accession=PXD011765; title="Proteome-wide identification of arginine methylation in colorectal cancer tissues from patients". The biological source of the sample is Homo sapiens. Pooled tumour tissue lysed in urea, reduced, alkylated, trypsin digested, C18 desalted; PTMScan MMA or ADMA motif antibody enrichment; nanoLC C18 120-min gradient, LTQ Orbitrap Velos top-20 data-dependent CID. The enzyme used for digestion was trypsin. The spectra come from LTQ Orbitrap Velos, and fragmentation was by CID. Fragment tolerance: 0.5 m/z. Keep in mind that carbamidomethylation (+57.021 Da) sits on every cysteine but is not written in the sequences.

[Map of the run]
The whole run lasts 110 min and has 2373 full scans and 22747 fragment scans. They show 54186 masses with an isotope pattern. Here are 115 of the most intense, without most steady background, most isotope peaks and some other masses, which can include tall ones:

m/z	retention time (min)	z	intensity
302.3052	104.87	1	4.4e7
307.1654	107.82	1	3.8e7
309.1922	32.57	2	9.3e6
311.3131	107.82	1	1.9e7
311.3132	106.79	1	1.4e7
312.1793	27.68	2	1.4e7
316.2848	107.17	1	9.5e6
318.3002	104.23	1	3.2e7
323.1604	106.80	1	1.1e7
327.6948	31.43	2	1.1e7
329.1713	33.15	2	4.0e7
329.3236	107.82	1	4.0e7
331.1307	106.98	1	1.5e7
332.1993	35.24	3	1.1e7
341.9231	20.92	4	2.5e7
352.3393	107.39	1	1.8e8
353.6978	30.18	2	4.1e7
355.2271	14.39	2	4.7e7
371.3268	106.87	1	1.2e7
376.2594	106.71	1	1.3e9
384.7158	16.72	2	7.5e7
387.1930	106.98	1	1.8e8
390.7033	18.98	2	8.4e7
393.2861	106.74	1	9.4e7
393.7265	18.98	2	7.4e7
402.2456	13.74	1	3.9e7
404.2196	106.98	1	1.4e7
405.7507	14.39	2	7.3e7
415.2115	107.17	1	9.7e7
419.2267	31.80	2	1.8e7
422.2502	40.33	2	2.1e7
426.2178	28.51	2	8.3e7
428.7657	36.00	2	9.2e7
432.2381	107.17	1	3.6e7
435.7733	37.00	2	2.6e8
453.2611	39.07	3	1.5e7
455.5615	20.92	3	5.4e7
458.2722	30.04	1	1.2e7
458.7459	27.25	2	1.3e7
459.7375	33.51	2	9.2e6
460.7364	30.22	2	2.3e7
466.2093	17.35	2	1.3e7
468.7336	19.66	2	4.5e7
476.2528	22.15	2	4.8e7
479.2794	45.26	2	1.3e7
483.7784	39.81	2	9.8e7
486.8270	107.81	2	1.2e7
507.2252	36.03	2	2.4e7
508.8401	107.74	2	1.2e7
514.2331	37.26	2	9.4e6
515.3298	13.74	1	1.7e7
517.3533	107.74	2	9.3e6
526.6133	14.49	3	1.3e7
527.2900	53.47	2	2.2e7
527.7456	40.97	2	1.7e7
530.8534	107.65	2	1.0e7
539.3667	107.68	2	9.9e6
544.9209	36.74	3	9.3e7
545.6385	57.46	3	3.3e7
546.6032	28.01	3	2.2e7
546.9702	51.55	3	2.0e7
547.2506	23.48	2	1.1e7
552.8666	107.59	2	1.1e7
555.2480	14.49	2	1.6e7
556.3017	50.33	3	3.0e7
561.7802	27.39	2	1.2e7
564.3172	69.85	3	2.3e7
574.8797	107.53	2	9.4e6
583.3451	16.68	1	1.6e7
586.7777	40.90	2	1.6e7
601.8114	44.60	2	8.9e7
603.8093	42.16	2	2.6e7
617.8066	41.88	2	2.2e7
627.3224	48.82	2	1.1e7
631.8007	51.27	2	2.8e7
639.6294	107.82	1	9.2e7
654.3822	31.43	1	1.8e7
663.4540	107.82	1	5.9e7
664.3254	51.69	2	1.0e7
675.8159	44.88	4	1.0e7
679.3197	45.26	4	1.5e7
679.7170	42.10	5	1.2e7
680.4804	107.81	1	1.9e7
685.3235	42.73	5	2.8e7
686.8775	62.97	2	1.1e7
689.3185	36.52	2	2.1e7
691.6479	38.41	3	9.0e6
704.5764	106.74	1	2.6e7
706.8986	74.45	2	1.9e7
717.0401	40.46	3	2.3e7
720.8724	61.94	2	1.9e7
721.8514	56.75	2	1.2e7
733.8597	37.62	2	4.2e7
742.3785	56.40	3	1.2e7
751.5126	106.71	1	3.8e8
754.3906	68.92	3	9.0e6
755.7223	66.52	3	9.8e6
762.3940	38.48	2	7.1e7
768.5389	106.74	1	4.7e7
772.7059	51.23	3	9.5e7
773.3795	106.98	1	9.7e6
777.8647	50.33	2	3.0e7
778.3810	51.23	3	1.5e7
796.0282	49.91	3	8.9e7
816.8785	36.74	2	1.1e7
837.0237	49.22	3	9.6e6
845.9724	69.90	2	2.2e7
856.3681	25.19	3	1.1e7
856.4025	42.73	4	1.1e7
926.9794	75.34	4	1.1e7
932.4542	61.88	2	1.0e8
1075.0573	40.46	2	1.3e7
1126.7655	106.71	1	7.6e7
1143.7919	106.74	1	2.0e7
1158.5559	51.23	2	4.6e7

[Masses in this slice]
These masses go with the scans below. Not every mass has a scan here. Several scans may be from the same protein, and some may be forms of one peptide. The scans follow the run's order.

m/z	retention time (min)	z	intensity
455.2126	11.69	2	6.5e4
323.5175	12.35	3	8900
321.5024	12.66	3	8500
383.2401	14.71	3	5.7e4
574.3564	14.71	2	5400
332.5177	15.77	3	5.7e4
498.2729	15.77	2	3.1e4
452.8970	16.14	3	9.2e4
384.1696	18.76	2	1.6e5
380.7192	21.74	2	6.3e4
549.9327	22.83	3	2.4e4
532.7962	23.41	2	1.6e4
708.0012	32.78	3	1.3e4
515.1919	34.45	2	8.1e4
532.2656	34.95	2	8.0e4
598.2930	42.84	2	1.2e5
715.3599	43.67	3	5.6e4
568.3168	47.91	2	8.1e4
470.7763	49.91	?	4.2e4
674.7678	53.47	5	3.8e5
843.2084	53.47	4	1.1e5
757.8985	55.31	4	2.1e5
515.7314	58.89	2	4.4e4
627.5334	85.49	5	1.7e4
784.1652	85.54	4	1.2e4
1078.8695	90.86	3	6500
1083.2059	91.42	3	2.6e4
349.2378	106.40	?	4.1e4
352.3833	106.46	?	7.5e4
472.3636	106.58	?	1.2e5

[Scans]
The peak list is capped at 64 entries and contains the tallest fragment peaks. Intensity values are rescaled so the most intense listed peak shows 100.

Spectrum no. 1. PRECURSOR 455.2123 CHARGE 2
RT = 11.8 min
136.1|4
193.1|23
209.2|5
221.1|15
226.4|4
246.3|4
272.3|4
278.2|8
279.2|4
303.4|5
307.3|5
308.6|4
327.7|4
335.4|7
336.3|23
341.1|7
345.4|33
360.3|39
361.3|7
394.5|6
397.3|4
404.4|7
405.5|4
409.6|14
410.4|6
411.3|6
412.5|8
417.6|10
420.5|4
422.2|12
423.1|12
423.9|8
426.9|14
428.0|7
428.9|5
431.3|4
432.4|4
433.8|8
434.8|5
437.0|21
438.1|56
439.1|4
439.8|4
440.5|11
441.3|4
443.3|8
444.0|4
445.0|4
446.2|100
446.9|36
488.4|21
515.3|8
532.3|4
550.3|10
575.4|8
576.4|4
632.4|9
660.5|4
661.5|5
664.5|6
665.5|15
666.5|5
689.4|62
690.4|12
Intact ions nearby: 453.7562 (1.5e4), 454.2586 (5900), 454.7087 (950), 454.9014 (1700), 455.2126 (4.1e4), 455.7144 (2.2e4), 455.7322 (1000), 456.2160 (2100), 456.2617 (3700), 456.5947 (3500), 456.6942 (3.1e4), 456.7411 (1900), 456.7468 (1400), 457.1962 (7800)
Interpretation: GYGGSQGGGR[+14.0157]
Estimated confidence: 99%
Fragment ions: 136.1 = imm. Y, 193.1 = a2+, 221.1 = b2+, 246.3 = y2+, 278.2 = b3+, 303.4 = y3+, 345.4 = y8++, 360.3 = y4+, 361.3 = y4+ iso1, 422.2 = b5+, 426.9 = y9++, 446.2 = p-H2O++, 488.4 = y5+, 532.3 = b6-H2O+, 550.3 = b6+, 575.4 = y6+, 576.4 = y6+ iso1, 632.4 = y7+, 664.5 = b8+, 689.4 = y8+, 690.4 = y8+ iso1

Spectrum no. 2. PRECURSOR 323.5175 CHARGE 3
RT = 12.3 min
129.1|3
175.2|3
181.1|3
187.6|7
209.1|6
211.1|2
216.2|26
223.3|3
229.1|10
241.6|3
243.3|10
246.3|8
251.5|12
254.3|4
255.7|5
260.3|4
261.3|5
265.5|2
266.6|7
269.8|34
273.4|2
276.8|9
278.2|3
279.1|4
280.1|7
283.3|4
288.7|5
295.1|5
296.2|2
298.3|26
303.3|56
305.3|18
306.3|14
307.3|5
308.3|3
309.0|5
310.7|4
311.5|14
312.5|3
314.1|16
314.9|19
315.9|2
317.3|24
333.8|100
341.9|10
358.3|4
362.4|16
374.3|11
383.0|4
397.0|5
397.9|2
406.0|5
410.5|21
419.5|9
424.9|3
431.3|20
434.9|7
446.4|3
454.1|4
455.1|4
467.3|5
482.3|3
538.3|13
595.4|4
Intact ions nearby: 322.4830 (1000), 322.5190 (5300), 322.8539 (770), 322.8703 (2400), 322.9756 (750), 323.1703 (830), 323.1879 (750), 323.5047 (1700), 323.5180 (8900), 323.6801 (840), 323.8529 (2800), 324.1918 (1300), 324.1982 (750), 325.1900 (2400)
Interpretation: RPGVGAGAGGR[+14.0157]
Estimated confidence: 99%
Fragment ions: 216.2 = y5++, 246.3 = y2+, 254.3 = b2+, 269.8 = b6++, 283.3 = a3+, 298.3 = b7++, 303.3 = y3+, 333.8 = b8++, 358.3 = y9++, 362.4 = b9++, 374.3 = y4+, 410.5 = b4+, 431.3 = y5+, 538.3 = b6+, 595.4 = b7+

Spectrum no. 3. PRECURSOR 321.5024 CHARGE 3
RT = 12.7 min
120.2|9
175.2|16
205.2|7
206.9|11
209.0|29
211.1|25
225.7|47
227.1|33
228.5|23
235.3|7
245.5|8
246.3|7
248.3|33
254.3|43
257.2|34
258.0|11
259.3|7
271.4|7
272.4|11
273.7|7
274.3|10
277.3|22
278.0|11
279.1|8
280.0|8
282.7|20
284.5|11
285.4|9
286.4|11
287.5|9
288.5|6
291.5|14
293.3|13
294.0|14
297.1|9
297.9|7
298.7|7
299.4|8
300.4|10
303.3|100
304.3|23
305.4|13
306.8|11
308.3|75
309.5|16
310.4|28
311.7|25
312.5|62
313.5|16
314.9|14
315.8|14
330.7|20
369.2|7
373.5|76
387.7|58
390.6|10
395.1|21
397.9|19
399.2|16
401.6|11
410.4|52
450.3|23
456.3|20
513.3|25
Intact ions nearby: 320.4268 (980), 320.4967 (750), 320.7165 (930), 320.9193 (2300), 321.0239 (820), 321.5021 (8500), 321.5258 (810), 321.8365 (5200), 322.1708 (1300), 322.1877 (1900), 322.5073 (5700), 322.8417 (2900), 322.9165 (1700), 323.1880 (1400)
Interpretation: GR[+14.0157]GGGGGFQR
Estimated confidence: 99%
Fragment ions: 120.2 = imm. F, 175.2 = y1+, 225.7 = y3++, 254.3 = y4++, 257.2 = a3+ or b7++, 282.7 = y5++, 303.3 = y2+, 399.2 = b5+, 450.3 = y3+, 456.3 = b6+, 513.3 = b7+

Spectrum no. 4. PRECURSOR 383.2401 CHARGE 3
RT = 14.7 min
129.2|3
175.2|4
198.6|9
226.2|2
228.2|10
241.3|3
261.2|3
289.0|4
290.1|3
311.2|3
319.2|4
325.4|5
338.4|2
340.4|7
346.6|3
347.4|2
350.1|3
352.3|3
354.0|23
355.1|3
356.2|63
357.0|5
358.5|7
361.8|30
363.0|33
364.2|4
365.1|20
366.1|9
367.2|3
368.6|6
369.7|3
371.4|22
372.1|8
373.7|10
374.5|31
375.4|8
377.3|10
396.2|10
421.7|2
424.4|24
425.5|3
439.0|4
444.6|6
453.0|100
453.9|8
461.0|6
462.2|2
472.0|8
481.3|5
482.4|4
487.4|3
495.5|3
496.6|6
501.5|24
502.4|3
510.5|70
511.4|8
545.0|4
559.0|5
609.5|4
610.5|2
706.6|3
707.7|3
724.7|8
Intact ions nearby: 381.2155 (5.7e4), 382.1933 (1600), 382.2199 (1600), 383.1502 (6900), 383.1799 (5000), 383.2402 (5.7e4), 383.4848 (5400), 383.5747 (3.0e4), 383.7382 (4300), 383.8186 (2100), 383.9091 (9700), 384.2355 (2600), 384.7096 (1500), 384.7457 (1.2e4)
Interpretation: RAPVPVR[+14.0157]GGPK
Estimated confidence: 99%
Fragment ions: 228.2 = b2+, 325.4 = b3+, 358.5 = y4+, 363.0 = y7++, 396.2 = b7++, 424.4 = b4+ or b8++, 453.0 = b9++, 461.0 = y9++, 501.5 = b10++, 724.7 = y7+

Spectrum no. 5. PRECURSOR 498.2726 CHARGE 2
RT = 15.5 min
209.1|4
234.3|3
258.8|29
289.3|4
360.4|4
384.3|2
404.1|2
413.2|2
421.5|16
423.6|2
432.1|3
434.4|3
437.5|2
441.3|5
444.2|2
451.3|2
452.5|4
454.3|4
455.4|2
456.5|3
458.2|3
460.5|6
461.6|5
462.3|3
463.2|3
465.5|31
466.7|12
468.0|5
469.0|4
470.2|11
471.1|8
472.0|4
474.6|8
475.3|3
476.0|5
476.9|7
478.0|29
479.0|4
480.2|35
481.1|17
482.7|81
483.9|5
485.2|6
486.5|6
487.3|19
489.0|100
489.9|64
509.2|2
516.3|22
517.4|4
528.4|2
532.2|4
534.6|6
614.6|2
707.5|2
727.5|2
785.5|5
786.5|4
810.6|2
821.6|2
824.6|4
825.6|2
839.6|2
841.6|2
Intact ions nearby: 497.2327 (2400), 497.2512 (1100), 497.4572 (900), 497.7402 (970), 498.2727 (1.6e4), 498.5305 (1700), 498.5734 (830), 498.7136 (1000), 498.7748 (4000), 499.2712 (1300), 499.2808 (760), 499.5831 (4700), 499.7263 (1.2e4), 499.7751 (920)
Interpretation: GPPLDGR[+14.0157]GGR
Estimated confidence: 95%
Fragment ions: 234.3 = b3-H2O+, 258.8 = y5++, 289.3 = y3+, 421.5 = y8++, 441.3 = y4-H2O+, 462.3 = b5-H2O+, 470.2 = y9++, 480.2 = b5+, 489.0 = p-H2O++, 516.3 = y5+, 517.4 = y5+ iso1, 707.5 = b7+, 841.6 = y8+

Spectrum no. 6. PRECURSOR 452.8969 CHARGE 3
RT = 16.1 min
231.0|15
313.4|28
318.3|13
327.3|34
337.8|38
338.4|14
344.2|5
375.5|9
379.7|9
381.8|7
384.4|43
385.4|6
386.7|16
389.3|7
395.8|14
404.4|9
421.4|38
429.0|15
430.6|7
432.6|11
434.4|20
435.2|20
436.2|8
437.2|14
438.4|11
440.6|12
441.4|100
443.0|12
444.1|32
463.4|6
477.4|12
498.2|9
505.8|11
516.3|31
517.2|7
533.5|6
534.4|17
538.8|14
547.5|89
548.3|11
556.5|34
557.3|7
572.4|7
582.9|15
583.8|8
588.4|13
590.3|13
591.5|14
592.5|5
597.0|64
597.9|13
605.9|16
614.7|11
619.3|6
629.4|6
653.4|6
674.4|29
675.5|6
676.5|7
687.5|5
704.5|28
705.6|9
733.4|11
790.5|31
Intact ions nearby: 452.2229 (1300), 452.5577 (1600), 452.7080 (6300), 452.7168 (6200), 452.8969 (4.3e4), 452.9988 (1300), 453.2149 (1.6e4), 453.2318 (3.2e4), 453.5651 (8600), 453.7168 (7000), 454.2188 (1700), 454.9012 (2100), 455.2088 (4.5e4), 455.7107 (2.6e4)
Interpretation: R[+14.0157]GGSGSHNWGTVK
Estimated confidence: 99%
Fragment ions: 327.3 = b7++, 337.8 = b10+++, 384.4 = b8++, 404.4 = y4+ or b12+++, 421.4 = y7++, 477.4 = b9++, 505.8 = b10++, 516.3 = b6+, 517.2 = b6+ iso1, 547.5 = b11-H2O++, 556.5 = b11++, 572.4 = y5-H2O+, 590.3 = y5+, 597.0 = b12-H2O++, 605.9 = b12++, 653.4 = b7+, 704.5 = y6+, 705.6 = y6+ iso1

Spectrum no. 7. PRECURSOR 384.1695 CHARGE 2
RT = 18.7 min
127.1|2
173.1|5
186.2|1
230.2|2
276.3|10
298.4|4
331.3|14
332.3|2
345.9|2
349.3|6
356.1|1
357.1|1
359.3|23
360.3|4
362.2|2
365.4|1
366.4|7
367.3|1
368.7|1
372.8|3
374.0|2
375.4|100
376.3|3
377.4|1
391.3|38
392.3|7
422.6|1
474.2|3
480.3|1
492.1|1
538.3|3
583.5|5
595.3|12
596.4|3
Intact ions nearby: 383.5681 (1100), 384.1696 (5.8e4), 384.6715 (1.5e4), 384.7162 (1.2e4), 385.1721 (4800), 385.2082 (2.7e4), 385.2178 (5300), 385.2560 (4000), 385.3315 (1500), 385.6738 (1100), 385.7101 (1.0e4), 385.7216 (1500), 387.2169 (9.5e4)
Interpretation: GDGFDSR[+14.0157]
Estimated confidence: 98%
Fragment ions: 173.1 = b2+, 276.3 = y2+, 298.4 = y5++, 349.3 = a4+, 359.3 = b4-H2O+, 360.3 = b4-H2O+ iso1, 375.4 = p-H2O++, 391.3 = y3+, 392.3 = y3+ iso1, 474.2 = b5-H2O+, 538.3 = y4+, 595.3 = y5+, 596.4 = y5+ iso1

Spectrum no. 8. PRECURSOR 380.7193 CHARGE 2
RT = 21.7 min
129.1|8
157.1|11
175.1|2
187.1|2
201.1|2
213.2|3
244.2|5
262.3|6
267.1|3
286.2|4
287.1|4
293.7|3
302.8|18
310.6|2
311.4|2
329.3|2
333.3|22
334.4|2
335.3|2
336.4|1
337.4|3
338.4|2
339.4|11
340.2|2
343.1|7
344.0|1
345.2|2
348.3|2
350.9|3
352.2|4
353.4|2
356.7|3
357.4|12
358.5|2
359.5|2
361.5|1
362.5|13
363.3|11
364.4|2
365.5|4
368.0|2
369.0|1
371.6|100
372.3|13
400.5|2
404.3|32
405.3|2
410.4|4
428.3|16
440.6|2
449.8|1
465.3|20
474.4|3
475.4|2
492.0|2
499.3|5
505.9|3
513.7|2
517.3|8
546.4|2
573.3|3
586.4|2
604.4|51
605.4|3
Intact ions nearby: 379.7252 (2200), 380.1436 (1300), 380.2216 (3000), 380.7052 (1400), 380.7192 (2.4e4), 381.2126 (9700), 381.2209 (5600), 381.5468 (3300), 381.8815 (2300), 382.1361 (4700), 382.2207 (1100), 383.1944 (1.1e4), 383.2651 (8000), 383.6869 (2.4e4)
Interpretation: GVSLAASR
Estimated confidence: 99%
Fragment ions: 129.1 = a2+, 157.1 = b2+, 262.3 = y2+, 302.8 = y6++, 329.3 = a4+, 333.3 = y3+, 352.2 = y7++, 357.4 = b4+, 358.5 = b4+ iso1, 371.6 = p-H2O++, 404.3 = y4+, 405.3 = y4+ iso1, 428.3 = b5+, 517.3 = y5+, 604.4 = y6+, 605.4 = y6+ iso1

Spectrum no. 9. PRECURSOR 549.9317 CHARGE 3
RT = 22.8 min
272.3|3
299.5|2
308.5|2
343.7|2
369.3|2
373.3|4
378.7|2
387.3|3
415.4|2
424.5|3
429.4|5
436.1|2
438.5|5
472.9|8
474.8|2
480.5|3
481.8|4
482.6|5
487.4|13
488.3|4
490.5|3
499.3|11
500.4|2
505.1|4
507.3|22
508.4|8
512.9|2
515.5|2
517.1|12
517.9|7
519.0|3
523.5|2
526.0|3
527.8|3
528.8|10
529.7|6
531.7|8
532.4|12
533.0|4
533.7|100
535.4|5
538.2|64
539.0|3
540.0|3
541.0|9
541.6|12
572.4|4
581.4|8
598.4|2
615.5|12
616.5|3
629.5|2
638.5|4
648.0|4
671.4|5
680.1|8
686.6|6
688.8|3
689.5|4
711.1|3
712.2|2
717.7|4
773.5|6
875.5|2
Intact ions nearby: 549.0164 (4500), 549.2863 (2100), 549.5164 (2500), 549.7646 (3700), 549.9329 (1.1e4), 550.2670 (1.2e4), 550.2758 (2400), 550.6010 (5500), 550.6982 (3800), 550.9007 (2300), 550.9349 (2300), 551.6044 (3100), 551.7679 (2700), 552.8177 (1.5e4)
Interpretation: EGTR[+14.0157]GSSWSAQNTPR
Estimated confidence: 98%
Fragment ions: 272.3 = y2+, 373.3 = y3+, 487.4 = y4+, 488.3 = y4+ iso1, 507.3 = y14+++, 517.1 = b10++, 615.5 = y5+, 616.5 = y5+ iso1, 686.6 = y6+, 689.5 = b7+, 773.5 = y7+, 875.5 = b8+

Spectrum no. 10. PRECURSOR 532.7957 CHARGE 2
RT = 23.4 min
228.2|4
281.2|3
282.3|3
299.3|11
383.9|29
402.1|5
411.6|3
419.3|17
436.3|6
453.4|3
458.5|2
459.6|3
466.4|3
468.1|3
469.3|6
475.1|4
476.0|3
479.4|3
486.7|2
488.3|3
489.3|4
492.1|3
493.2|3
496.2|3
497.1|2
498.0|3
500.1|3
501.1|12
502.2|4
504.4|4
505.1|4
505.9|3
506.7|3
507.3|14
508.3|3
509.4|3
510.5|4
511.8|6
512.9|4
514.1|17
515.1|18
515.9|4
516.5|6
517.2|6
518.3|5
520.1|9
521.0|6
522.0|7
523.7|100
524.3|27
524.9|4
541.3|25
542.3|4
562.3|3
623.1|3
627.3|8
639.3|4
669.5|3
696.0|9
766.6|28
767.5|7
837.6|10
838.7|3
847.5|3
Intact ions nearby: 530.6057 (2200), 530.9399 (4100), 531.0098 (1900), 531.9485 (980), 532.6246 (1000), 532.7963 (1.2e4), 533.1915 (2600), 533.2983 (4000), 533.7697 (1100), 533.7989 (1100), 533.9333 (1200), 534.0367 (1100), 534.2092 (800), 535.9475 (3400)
Interpretation: QVAPGAPSAPR[+14.0157]
Estimated confidence: 95%
Fragment ions: 228.2 = b2+, 281.2 = b3-H2O+, 282.3 = b3-NH3+, 299.3 = b3+, 383.9 = y8++, 419.3 = y9++, 436.3 = b5-NH3+, 453.4 = b5+, 507.3 = b6-NH3+, 508.3 = b6-NH3+ iso1, 523.7 = p-H2O++, 541.3 = y5+, 542.3 = y5+ iso1, 669.5 = y7+, 766.6 = y8+, 767.5 = y8+ iso1, 837.6 = y9+, 838.7 = y9+ iso1

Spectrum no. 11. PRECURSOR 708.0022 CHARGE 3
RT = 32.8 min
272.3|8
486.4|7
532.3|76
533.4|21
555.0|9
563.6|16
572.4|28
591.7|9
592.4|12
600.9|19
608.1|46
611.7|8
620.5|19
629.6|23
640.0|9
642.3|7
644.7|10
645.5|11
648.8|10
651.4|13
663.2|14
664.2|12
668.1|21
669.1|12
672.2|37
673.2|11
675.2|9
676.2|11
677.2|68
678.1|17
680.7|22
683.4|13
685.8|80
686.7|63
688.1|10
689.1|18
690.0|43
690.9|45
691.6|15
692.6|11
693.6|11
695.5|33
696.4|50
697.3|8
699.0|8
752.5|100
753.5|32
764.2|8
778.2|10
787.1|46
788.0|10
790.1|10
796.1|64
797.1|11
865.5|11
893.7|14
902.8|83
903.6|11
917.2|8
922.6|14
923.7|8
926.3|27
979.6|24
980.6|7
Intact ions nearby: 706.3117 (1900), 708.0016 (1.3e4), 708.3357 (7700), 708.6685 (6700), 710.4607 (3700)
Interpretation: GNM[+15.9949]PQR[+14.0157]GGGGGGSGGIGYPYPR
Estimated confidence: 99%
Fragment ions: 272.3 = y2+, 532.3 = y4+, 533.4 = y4+ iso1, 572.4 = b13++, 600.9 = b14++, 620.5 = b15-H2O++, 629.6 = b15++, 651.4 = y20+++, 685.8 = b16++, 695.5 = y5+, 752.5 = y6+, 753.5 = y6+ iso1, 787.1 = b18-H2O++, 790.1 = y17++, 796.1 = b18++, 865.5 = y7+, 902.8 = y19++, 917.2 = b20-H2O++, 922.6 = y8+, 923.7 = y8+ iso1, 926.3 = b20++, 979.6 = y9+, 980.6 = y9+ iso1

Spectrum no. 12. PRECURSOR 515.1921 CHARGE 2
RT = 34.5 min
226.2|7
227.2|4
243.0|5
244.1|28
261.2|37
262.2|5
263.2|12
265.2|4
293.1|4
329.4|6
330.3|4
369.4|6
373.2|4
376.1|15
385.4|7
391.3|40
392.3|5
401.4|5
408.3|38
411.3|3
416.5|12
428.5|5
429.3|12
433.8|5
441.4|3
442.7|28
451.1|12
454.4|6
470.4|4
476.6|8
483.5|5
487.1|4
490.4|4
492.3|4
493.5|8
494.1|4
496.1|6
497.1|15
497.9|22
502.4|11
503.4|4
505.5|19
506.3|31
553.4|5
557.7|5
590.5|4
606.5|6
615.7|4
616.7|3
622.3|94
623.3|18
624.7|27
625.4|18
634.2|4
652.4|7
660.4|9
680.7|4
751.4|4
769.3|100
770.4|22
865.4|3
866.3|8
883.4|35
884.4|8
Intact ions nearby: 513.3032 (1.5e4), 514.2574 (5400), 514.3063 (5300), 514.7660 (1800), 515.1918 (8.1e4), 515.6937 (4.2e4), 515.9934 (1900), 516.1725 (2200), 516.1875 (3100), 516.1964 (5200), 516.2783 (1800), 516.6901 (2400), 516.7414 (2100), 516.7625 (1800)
Interpretation: CCSDVFNQ
Estimated confidence: 90%
Fragment ions: 244.1 = y2-NH3+, 261.2 = y2+, 293.1 = a2+, 391.3 = y3-NH3+, 392.3 = y3-NH3+ iso1, 408.3 = y3+, 490.4 = y4-NH3+, 506.3 = p-H2O++, 622.3 = y5+ or b5+, 751.4 = b6-H2O+, 769.3 = b6+, 770.4 = b6+ iso1, 865.4 = b7-H2O+, 866.3 = b7-NH3+, 883.4 = b7+, 884.4 = b7+ iso1

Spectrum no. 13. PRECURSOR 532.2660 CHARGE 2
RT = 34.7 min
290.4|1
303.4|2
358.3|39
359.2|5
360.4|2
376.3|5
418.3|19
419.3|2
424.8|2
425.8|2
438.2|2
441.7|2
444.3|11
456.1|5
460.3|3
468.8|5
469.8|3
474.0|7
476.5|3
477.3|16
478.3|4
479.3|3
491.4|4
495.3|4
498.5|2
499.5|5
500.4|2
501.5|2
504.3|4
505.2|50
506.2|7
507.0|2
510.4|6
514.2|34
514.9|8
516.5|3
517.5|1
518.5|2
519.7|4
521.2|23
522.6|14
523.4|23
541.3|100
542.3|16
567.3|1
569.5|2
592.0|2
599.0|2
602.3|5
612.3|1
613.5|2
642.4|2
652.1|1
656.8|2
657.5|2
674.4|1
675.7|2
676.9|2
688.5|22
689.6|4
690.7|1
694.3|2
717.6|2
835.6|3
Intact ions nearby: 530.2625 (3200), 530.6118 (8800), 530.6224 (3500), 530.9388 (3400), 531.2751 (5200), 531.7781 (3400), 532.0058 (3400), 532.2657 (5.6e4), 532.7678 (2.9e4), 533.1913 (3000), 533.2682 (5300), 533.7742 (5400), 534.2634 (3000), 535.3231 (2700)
Interpretation: EVM[+15.9949]FPPGTR[+14.0157]
Estimated confidence: 99%
Fragment ions: 358.3 = b3-H2O+, 359.2 = b3-H2O+ iso1, 376.3 = b3+, 418.3 = y7++, 444.3 = y4+, 495.3 = a4+, 505.2 = b4-H2O+, 506.2 = b4-H2O+ iso1, 541.3 = y5+, 542.3 = y5+ iso1, 602.3 = b5-H2O+, 688.5 = y6+, 689.6 = y6+ iso1, 835.6 = y7+

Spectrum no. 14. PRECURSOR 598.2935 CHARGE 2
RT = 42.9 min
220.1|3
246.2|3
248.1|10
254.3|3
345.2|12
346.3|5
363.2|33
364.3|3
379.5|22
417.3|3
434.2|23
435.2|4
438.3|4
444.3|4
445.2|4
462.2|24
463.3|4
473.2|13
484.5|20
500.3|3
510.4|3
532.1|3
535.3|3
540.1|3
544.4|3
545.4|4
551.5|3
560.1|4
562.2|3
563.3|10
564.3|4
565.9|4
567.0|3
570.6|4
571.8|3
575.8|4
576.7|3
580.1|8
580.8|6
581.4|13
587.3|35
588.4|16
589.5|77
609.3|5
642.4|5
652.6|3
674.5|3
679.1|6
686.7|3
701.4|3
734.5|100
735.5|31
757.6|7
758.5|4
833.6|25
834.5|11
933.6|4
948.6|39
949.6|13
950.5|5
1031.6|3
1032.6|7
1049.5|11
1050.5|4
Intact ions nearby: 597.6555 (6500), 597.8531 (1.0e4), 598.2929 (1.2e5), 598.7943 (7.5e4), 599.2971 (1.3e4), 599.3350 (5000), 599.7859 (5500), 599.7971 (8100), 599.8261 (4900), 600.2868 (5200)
Interpretation: CSDVFNQVVK
Estimated confidence: 99%
Fragment ions: 220.1 = a2+, 246.2 = y2+, 248.1 = b2+, 345.2 = y3+, 363.2 = b3+, 364.3 = b3+ iso1, 434.2 = a4+, 444.3 = b4-H2O+, 462.2 = b4+, 463.3 = b4+ iso1, 473.2 = y4+, 587.3 = y5+, 588.4 = y5+ iso1, 589.5 = p-H2O++, 609.3 = b5+, 734.5 = y6+, 735.5 = y6+ iso1, 833.6 = y7+, 834.5 = y7+ iso1, 948.6 = y8+, 949.6 = y8+ iso1, 1031.6 = b9-H2O+, 1032.6 = b9-NH3+, 1049.5 = b9+, 1050.5 = b9+ iso1

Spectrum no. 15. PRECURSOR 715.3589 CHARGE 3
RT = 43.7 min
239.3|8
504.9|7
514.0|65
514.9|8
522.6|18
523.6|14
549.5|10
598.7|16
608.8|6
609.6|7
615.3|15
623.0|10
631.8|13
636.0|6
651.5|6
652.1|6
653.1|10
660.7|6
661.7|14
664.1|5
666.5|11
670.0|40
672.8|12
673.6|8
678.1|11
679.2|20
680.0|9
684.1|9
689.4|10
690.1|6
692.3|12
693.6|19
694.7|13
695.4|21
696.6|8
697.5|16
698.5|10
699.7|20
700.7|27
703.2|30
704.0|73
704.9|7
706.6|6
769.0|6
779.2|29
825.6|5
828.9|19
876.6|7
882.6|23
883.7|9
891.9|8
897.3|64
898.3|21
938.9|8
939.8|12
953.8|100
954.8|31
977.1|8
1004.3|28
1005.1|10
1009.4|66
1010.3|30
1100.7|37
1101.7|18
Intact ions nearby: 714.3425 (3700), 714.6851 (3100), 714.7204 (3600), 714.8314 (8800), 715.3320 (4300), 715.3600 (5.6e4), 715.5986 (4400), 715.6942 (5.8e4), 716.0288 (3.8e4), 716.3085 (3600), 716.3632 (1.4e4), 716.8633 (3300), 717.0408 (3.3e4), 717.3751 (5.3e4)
Interpretation: HTLHVGR[+14.0157]GGDAFGDTSFLSR
Estimated confidence: 98%
Fragment ions: 239.3 = b2+, 514.0 = b10-H2O++ or y15-H2O+++, 522.6 = y4+ or b10++, 549.5 = b11-H2O++, 598.7 = y17+++, 608.8 = y11++, 609.6 = y5+, 631.8 = b12++, 660.7 = b13++, 670.0 = y19+++, 693.6 = y6-NH3+, 779.2 = y15++, 825.6 = y7+, 828.9 = y16++, 876.6 = b17-H2O++, 882.6 = y8+, 883.7 = y8+ iso1, 897.3 = y17++, 953.8 = y18++, 1004.3 = y19++, 1100.7 = y10+, 1101.7 = y10+ iso1

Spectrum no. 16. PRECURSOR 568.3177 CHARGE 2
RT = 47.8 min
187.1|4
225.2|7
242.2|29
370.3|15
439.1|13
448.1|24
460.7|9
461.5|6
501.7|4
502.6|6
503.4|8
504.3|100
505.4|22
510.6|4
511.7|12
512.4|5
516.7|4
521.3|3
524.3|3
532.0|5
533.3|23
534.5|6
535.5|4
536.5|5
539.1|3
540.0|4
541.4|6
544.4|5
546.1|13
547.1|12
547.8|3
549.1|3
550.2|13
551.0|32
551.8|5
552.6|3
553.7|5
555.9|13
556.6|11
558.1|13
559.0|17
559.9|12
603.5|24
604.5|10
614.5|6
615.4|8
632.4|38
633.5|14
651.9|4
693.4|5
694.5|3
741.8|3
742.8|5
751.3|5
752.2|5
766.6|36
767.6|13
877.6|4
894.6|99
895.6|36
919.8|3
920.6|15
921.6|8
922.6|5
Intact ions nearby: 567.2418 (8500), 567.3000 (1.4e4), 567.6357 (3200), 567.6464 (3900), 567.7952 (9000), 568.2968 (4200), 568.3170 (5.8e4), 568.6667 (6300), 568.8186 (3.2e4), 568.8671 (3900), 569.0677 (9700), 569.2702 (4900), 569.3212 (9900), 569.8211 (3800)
Interpretation: LQQYVPFAR[+14.0157]
Estimated confidence: 99%
Fragment ions: 225.2 = b2-NH3+, 242.2 = b2+, 370.3 = b3+, 448.1 = y7++, 504.3 = y4+, 505.4 = y4+ iso1, 533.3 = b4+, 603.5 = y5+, 604.5 = y5+ iso1, 614.5 = b5-H2O+, 615.4 = b5-NH3+, 632.4 = b5+, 633.5 = b5+ iso1, 766.6 = y6+, 767.6 = y6+ iso1, 877.6 = y7-NH3+, 894.6 = y7+, 895.6 = y7+ iso1

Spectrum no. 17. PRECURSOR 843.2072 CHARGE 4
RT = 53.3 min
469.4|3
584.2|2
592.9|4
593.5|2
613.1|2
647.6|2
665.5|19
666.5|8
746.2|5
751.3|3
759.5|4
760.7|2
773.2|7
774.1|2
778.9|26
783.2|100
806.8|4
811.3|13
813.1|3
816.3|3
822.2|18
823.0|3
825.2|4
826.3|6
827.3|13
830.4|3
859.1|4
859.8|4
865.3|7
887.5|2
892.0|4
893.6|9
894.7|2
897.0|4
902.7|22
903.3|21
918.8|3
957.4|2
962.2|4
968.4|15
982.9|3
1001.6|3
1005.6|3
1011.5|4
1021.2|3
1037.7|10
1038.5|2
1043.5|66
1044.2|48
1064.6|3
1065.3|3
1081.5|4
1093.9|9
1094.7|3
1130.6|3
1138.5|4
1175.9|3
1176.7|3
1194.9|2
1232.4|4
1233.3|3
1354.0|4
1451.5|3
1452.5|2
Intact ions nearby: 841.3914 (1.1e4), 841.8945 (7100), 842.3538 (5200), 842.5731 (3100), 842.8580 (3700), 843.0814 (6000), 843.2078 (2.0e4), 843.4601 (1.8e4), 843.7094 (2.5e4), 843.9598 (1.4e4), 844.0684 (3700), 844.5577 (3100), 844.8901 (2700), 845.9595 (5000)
Interpretation: [+42.0106]-SIPETQKGVIFYESHGKLEYKDIPVPKPK
Estimated confidence: 98%
Fragment ions: 665.5 = y6+, 666.5 = y6+ iso1, 778.9 = y7+, 811.3 = b14++, 893.6 = y8+, 894.7 = y8+ iso1, 902.7 = b23+++, 1043.5 = y27+++, 1064.6 = y18++, 1093.9 = b19++, 1194.9 = y20++

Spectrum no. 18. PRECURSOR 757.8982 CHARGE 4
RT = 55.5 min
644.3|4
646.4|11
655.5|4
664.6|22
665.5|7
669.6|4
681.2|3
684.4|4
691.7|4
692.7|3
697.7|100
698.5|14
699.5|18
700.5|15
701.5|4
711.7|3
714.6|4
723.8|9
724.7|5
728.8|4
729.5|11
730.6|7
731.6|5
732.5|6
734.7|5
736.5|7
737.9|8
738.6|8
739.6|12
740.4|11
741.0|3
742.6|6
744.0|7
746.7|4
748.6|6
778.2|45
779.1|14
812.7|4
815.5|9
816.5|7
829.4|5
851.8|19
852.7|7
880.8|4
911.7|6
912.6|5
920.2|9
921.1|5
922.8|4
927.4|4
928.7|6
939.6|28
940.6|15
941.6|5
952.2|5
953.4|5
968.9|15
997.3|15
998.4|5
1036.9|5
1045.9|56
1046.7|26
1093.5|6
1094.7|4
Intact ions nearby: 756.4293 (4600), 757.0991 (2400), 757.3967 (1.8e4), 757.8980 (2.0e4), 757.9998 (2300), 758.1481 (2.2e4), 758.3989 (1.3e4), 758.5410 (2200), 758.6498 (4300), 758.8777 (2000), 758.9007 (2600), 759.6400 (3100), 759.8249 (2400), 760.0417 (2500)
Interpretation: R[+14.0157]GASQASGPLPGPHFPLPGR[+14.0157]GEVWGPGYR
Estimated confidence: 30%
Alternative assignments: R[+14.0157]GASQASGPLPGPHFPLPGRGEVWGPGYR[+14.0157] (5%); anything else (65%)
Fragment ions for the first candidate: 646.4 = y17+++, 664.6 = b14++, 697.7 = y19+++, 778.2 = y14++, 815.5 = y23+++, 851.8 = y15++, 920.2 = y16++ or b19++, 939.6 = b10+, 940.6 = b10+ iso1, 968.9 = y17++, 997.3 = y18++, 1045.9 = y19++, 1093.5 = b12+, 1094.7 = b12+ iso1

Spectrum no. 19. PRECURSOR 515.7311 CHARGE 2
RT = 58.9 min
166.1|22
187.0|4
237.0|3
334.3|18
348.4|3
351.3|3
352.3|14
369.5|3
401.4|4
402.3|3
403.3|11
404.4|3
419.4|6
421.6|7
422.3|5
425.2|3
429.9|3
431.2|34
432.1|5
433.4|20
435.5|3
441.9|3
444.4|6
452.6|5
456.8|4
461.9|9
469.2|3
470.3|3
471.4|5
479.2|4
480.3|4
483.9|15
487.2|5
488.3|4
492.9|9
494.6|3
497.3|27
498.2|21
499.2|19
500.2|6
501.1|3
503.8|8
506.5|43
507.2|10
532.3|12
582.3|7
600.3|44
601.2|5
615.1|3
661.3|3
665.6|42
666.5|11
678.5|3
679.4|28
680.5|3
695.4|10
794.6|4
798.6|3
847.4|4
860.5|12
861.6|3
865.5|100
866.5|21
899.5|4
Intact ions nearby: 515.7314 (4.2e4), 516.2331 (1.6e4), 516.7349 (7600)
Interpretation: GLPYTM[+15.9949]DAF
Estimated confidence: 99%
Fragment ions: 166.1 = y1+, 334.3 = y3-H2O+, 352.3 = y3+, 403.3 = a4+, 431.2 = b4+, 432.1 = b4+ iso1, 499.2 = y4+, 500.2 = y4+ iso1, 506.5 = p-H2O++, 532.3 = b5+, 582.3 = y5-H2O+, 600.3 = y5+, 601.2 = y5+ iso1, 661.3 = b6-H2O+, 679.4 = b6+, 680.5 = b6+ iso1, 847.4 = b8-H2O+, 860.5 = y7+, 861.6 = y7+ iso1, 865.5 = b8+, 866.5 = b8+ iso1

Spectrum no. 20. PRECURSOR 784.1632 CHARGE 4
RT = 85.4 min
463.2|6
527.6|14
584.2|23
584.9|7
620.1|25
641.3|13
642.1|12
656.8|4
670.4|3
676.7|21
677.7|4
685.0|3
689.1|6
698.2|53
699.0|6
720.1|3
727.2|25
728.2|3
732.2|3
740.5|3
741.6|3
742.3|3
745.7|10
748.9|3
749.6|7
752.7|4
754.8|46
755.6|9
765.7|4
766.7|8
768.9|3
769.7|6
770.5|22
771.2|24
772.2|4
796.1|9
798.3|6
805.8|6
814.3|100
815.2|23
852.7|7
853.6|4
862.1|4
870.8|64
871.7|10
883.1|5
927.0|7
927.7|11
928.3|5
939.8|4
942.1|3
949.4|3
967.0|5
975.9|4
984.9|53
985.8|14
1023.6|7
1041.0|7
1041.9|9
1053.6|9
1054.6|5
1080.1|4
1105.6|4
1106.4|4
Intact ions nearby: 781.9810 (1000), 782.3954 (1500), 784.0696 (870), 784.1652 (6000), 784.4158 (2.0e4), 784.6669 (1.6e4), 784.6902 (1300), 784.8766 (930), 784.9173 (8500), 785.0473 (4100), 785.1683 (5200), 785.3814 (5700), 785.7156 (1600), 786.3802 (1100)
Interpretation: GGLRPGSLDAEIDLLSSTLAELNGGR[+14.0157]GHASR
Estimated confidence: 80%
Alternative assignments: GGLRPGSLDAEIDLLSSTLAELNGGRGHASR[+14.0157] (10%)
Fragment ions for the first candidate: 527.6 = y5+, 584.2 = b12++, 620.1 = y12++, 676.7 = y13++, 698.2 = b14++, 727.2 = y14++, 745.7 = b15-H2O++, 754.8 = y7+ or b15++, 770.5 = y15++, 798.3 = b16++, 814.3 = y16++, 870.8 = y17++, 984.9 = y19++, 1053.6 = b11+, 1054.6 = b11+ iso1

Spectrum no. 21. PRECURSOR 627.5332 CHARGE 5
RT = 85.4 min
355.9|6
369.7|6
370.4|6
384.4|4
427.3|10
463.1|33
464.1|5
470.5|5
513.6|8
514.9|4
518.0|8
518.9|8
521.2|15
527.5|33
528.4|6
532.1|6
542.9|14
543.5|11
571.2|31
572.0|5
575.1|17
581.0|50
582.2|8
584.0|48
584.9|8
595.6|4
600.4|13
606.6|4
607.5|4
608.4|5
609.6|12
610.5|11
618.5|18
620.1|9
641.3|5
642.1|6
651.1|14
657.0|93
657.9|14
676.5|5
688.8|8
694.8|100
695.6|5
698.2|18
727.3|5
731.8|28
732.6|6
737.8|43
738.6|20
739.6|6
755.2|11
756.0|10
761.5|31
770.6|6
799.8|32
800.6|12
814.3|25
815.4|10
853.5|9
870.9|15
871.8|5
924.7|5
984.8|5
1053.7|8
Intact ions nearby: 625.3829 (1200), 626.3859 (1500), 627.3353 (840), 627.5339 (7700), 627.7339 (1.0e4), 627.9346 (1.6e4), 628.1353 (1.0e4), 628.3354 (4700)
Interpretation: GGLRPGSLDAEIDLLSSTLAELNGGR[+14.0157]GHASR
Estimated confidence: 85%
Alternative assignments: GGLRPGSLDAEIDLLSSTLAELNGGRGHASR[+14.0157] (10%)
Fragment ions for the first candidate: 369.7 = b8++, 384.4 = b4+, 427.3 = b9++, 463.1 = b10++ or y9++, 521.2 = b6-NH3+, 527.5 = y5+ or b11++, 581.0 = y17+++, 584.0 = b12++, 608.4 = b7-NH3+, 618.5 = y18+++, 620.1 = y12++, 641.3 = b13++, 657.0 = y19+++, 676.5 = y13++, 694.8 = y20+++, 698.2 = b14++, 737.8 = y21+++, 761.5 = y22+++ or y15-H2O++, 770.6 = y15++, 799.8 = y23+++, 814.3 = y16++, 853.5 = b9+, 870.9 = y17++, 1053.7 = b11+

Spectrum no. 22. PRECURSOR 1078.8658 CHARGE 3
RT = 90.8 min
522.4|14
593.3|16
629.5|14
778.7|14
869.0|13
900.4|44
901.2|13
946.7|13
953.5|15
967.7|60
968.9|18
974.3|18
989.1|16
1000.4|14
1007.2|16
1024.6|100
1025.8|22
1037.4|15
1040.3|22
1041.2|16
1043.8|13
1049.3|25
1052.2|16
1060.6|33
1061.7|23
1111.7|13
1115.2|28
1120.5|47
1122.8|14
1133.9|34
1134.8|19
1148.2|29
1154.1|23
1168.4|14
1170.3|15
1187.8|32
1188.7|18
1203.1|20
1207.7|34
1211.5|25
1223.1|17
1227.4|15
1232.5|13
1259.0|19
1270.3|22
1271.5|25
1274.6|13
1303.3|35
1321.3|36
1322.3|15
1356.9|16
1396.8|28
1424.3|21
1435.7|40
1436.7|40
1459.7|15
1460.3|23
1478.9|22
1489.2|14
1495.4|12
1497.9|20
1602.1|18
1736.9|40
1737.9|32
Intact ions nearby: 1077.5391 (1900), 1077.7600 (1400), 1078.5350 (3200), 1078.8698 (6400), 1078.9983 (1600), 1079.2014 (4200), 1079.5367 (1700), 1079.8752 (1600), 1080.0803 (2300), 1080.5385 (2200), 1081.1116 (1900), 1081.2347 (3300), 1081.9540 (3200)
Interpretation: GYPGFAPSYGYQFPGFPAAAYGPVAAAAVAAAR isolated at M+1
Estimated confidence: 65%
Alternative assignments: GYPGFAPSYGYQ[+0.9840]FPGFPAAAYGPVAAAAVAAAR (10%); anything else (25%)
Fragment ions for the first candidate: 522.4 = b5+, 593.3 = b6+, 629.5 = y7+, 869.0 = b16++, 900.4 = y20++, 967.7 = y11+, 1024.6 = y12+, 1133.9 = b22++, 1187.8 = y13+, 1188.7 = y13+ iso1, 1303.3 = b26++, 1321.3 = y27++, 1356.9 = y28++, 1435.7 = b13+, 1436.7 = b13+ iso1, 1497.9 = y17+, 1736.9 = b16+, 1737.9 = b16+ iso1

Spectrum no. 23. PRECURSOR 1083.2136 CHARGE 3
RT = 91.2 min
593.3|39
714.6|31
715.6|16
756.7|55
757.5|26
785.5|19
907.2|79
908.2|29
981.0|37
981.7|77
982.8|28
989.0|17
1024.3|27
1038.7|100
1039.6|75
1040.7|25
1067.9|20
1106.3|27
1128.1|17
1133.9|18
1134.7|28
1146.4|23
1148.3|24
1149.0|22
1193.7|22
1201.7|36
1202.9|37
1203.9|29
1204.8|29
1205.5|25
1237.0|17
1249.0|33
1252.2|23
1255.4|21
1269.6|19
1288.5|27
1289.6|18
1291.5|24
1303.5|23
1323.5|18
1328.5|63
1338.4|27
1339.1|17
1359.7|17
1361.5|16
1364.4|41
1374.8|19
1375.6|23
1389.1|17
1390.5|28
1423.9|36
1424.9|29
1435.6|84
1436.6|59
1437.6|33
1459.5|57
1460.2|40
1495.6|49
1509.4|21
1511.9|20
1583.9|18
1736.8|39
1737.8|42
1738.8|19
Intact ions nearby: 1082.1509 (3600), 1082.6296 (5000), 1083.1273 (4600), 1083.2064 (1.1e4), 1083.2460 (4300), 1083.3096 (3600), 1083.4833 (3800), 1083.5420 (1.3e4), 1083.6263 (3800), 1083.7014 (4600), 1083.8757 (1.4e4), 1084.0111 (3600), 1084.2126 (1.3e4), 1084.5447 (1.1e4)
Interpretation: GYPGFAPSYGYQFPGFPAAAYGPVAAAAVAAAR[+14.0157]
Estimated confidence: 90%
Fragment ions: 593.3 = b6+, 714.6 = y8+, 715.6 = y8+ iso1, 756.7 = y17++, 785.5 = y9+, 907.2 = y20++, 981.0 = y21++, 981.7 = y11+, 982.8 = y11+ iso1, 989.0 = b19++, 1024.3 = b20++, 1038.7 = y12+, 1039.6 = y12+ iso1, 1201.7 = y13+, 1288.5 = b12+, 1289.6 = b12+ iso1, 1303.5 = b26++, 1328.5 = y27++, 1339.1 = b27++, 1423.9 = b29++, 1435.6 = b13+, 1436.6 = b13+ iso1, 1459.5 = b30++, 1511.9 = y17+, 1736.8 = b16+, 1737.8 = b16+ iso1

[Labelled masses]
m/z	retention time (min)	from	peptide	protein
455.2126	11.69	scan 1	GYGGSQGGGR[+14.0157]	TAF15
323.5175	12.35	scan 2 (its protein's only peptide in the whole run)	RPGVGAGAGGR[+14.0157]	TMEM214 (rests on one peptide)
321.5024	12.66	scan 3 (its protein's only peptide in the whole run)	GR[+14.0157]GGGGGFQR	HNRNPUL1 (rests on one peptide)
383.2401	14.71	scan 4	RAPVPVR[+14.0157]GGPK	ILF3
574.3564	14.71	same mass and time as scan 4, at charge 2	RAPVPVR[+14.0157]GGPK	ILF3
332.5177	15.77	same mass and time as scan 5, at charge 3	GPPLDGR[+14.0157]GGR	CSTF2
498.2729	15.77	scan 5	GPPLDGR[+14.0157]GGR	CSTF2
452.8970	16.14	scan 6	R[+14.0157]GGSGSHNWGTVK	SERBP1
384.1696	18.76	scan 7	GDGFDSR[+14.0157]	SERBP1
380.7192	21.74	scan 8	GVSLAASR	ENO1 of Saccharomyces cerevisiae, a contaminant
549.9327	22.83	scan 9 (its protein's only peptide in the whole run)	EGTR[+14.0157]GSSWSAQNTPR	VIRMA (rests on one peptide)
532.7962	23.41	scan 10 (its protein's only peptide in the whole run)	QVAPGAPSAPR[+14.0157]	LSM14A (rests on one peptide)
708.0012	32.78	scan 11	GNM[+15.9949]PQR[+14.0157]GGGGGGSGGIGYPYPR	HNRNPU
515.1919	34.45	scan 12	CCSDVFNQ	ADH1 of Saccharomyces cerevisiae, a contaminant
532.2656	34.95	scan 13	EVM[+15.9949]FPPGTR[+14.0157]	MSI2
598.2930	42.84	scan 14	CSDVFNQVVK	ADH1 of Saccharomyces cerevisiae, a contaminant
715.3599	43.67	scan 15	HTLHVGR[+14.0157]GGDAFGDTSFLSR	CDC42EP5
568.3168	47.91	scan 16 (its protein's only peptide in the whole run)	LQQYVPFAR[+14.0157]	PLEKHG6 (rests on one peptide)
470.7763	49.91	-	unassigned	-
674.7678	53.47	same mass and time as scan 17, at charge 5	[+42.0106]-SIPETQKGVIFYESHGKLEYKDIPVPKPK	ADH1 of Saccharomyces cerevisiae, a contaminant
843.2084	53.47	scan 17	[+42.0106]-SIPETQKGVIFYESHGKLEYKDIPVPKPK	ADH1 of Saccharomyces cerevisiae, a contaminant
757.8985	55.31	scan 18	R[+14.0157]GASQASGPLPGPHFPLPGR[+14.0157]GEVWGPGYR (only a guess)	TRIP6, if the peptide is right
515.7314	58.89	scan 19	GLPYTM[+15.9949]DAF	MSI2
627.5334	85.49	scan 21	GGLRPGSLDAEIDLLSSTLAELNGGR[+14.0157]GHASR (site uncertain)	TRIP6
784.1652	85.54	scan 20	GGLRPGSLDAEIDLLSSTLAELNGGR[+14.0157]GHASR (site uncertain)	TRIP6
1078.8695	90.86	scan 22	GYPGFAPSYGYQFPGFPAAAYGPVAAAAVAAAR isolated at M+1 (uncertain)	MSI2, if the peptide is right
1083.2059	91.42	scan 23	GYPGFAPSYGYQFPGFPAAAYGPVAAAAVAAAR[+14.0157]	MSI2
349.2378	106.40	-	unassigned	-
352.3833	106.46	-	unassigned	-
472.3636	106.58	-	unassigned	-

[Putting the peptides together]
- Scans 6 and 7: 2 peptides of SERPINE1 mRNA-binding protein 1 (SERBP1, Q8NC51). These scans cover residues 182-188 and 216-228 of its 408 residues.
- Scans 12, 14 and 17: 3 peptides of Alcohol dehydrogenase 1 (ADH1, P00330, Saccharomyces cerevisiae), a common contaminant. These scans cover residues 2-30 and 277-287 of its 348 residues.
- Scans 13, 19 and 23: 3 peptides of RNA-binding protein Musashi homolog 2 (MSI2, Q96DH6). These scans cover residues 189-197, 202-210 and 229-261 of its 328 residues. Scan 22 may belong here too.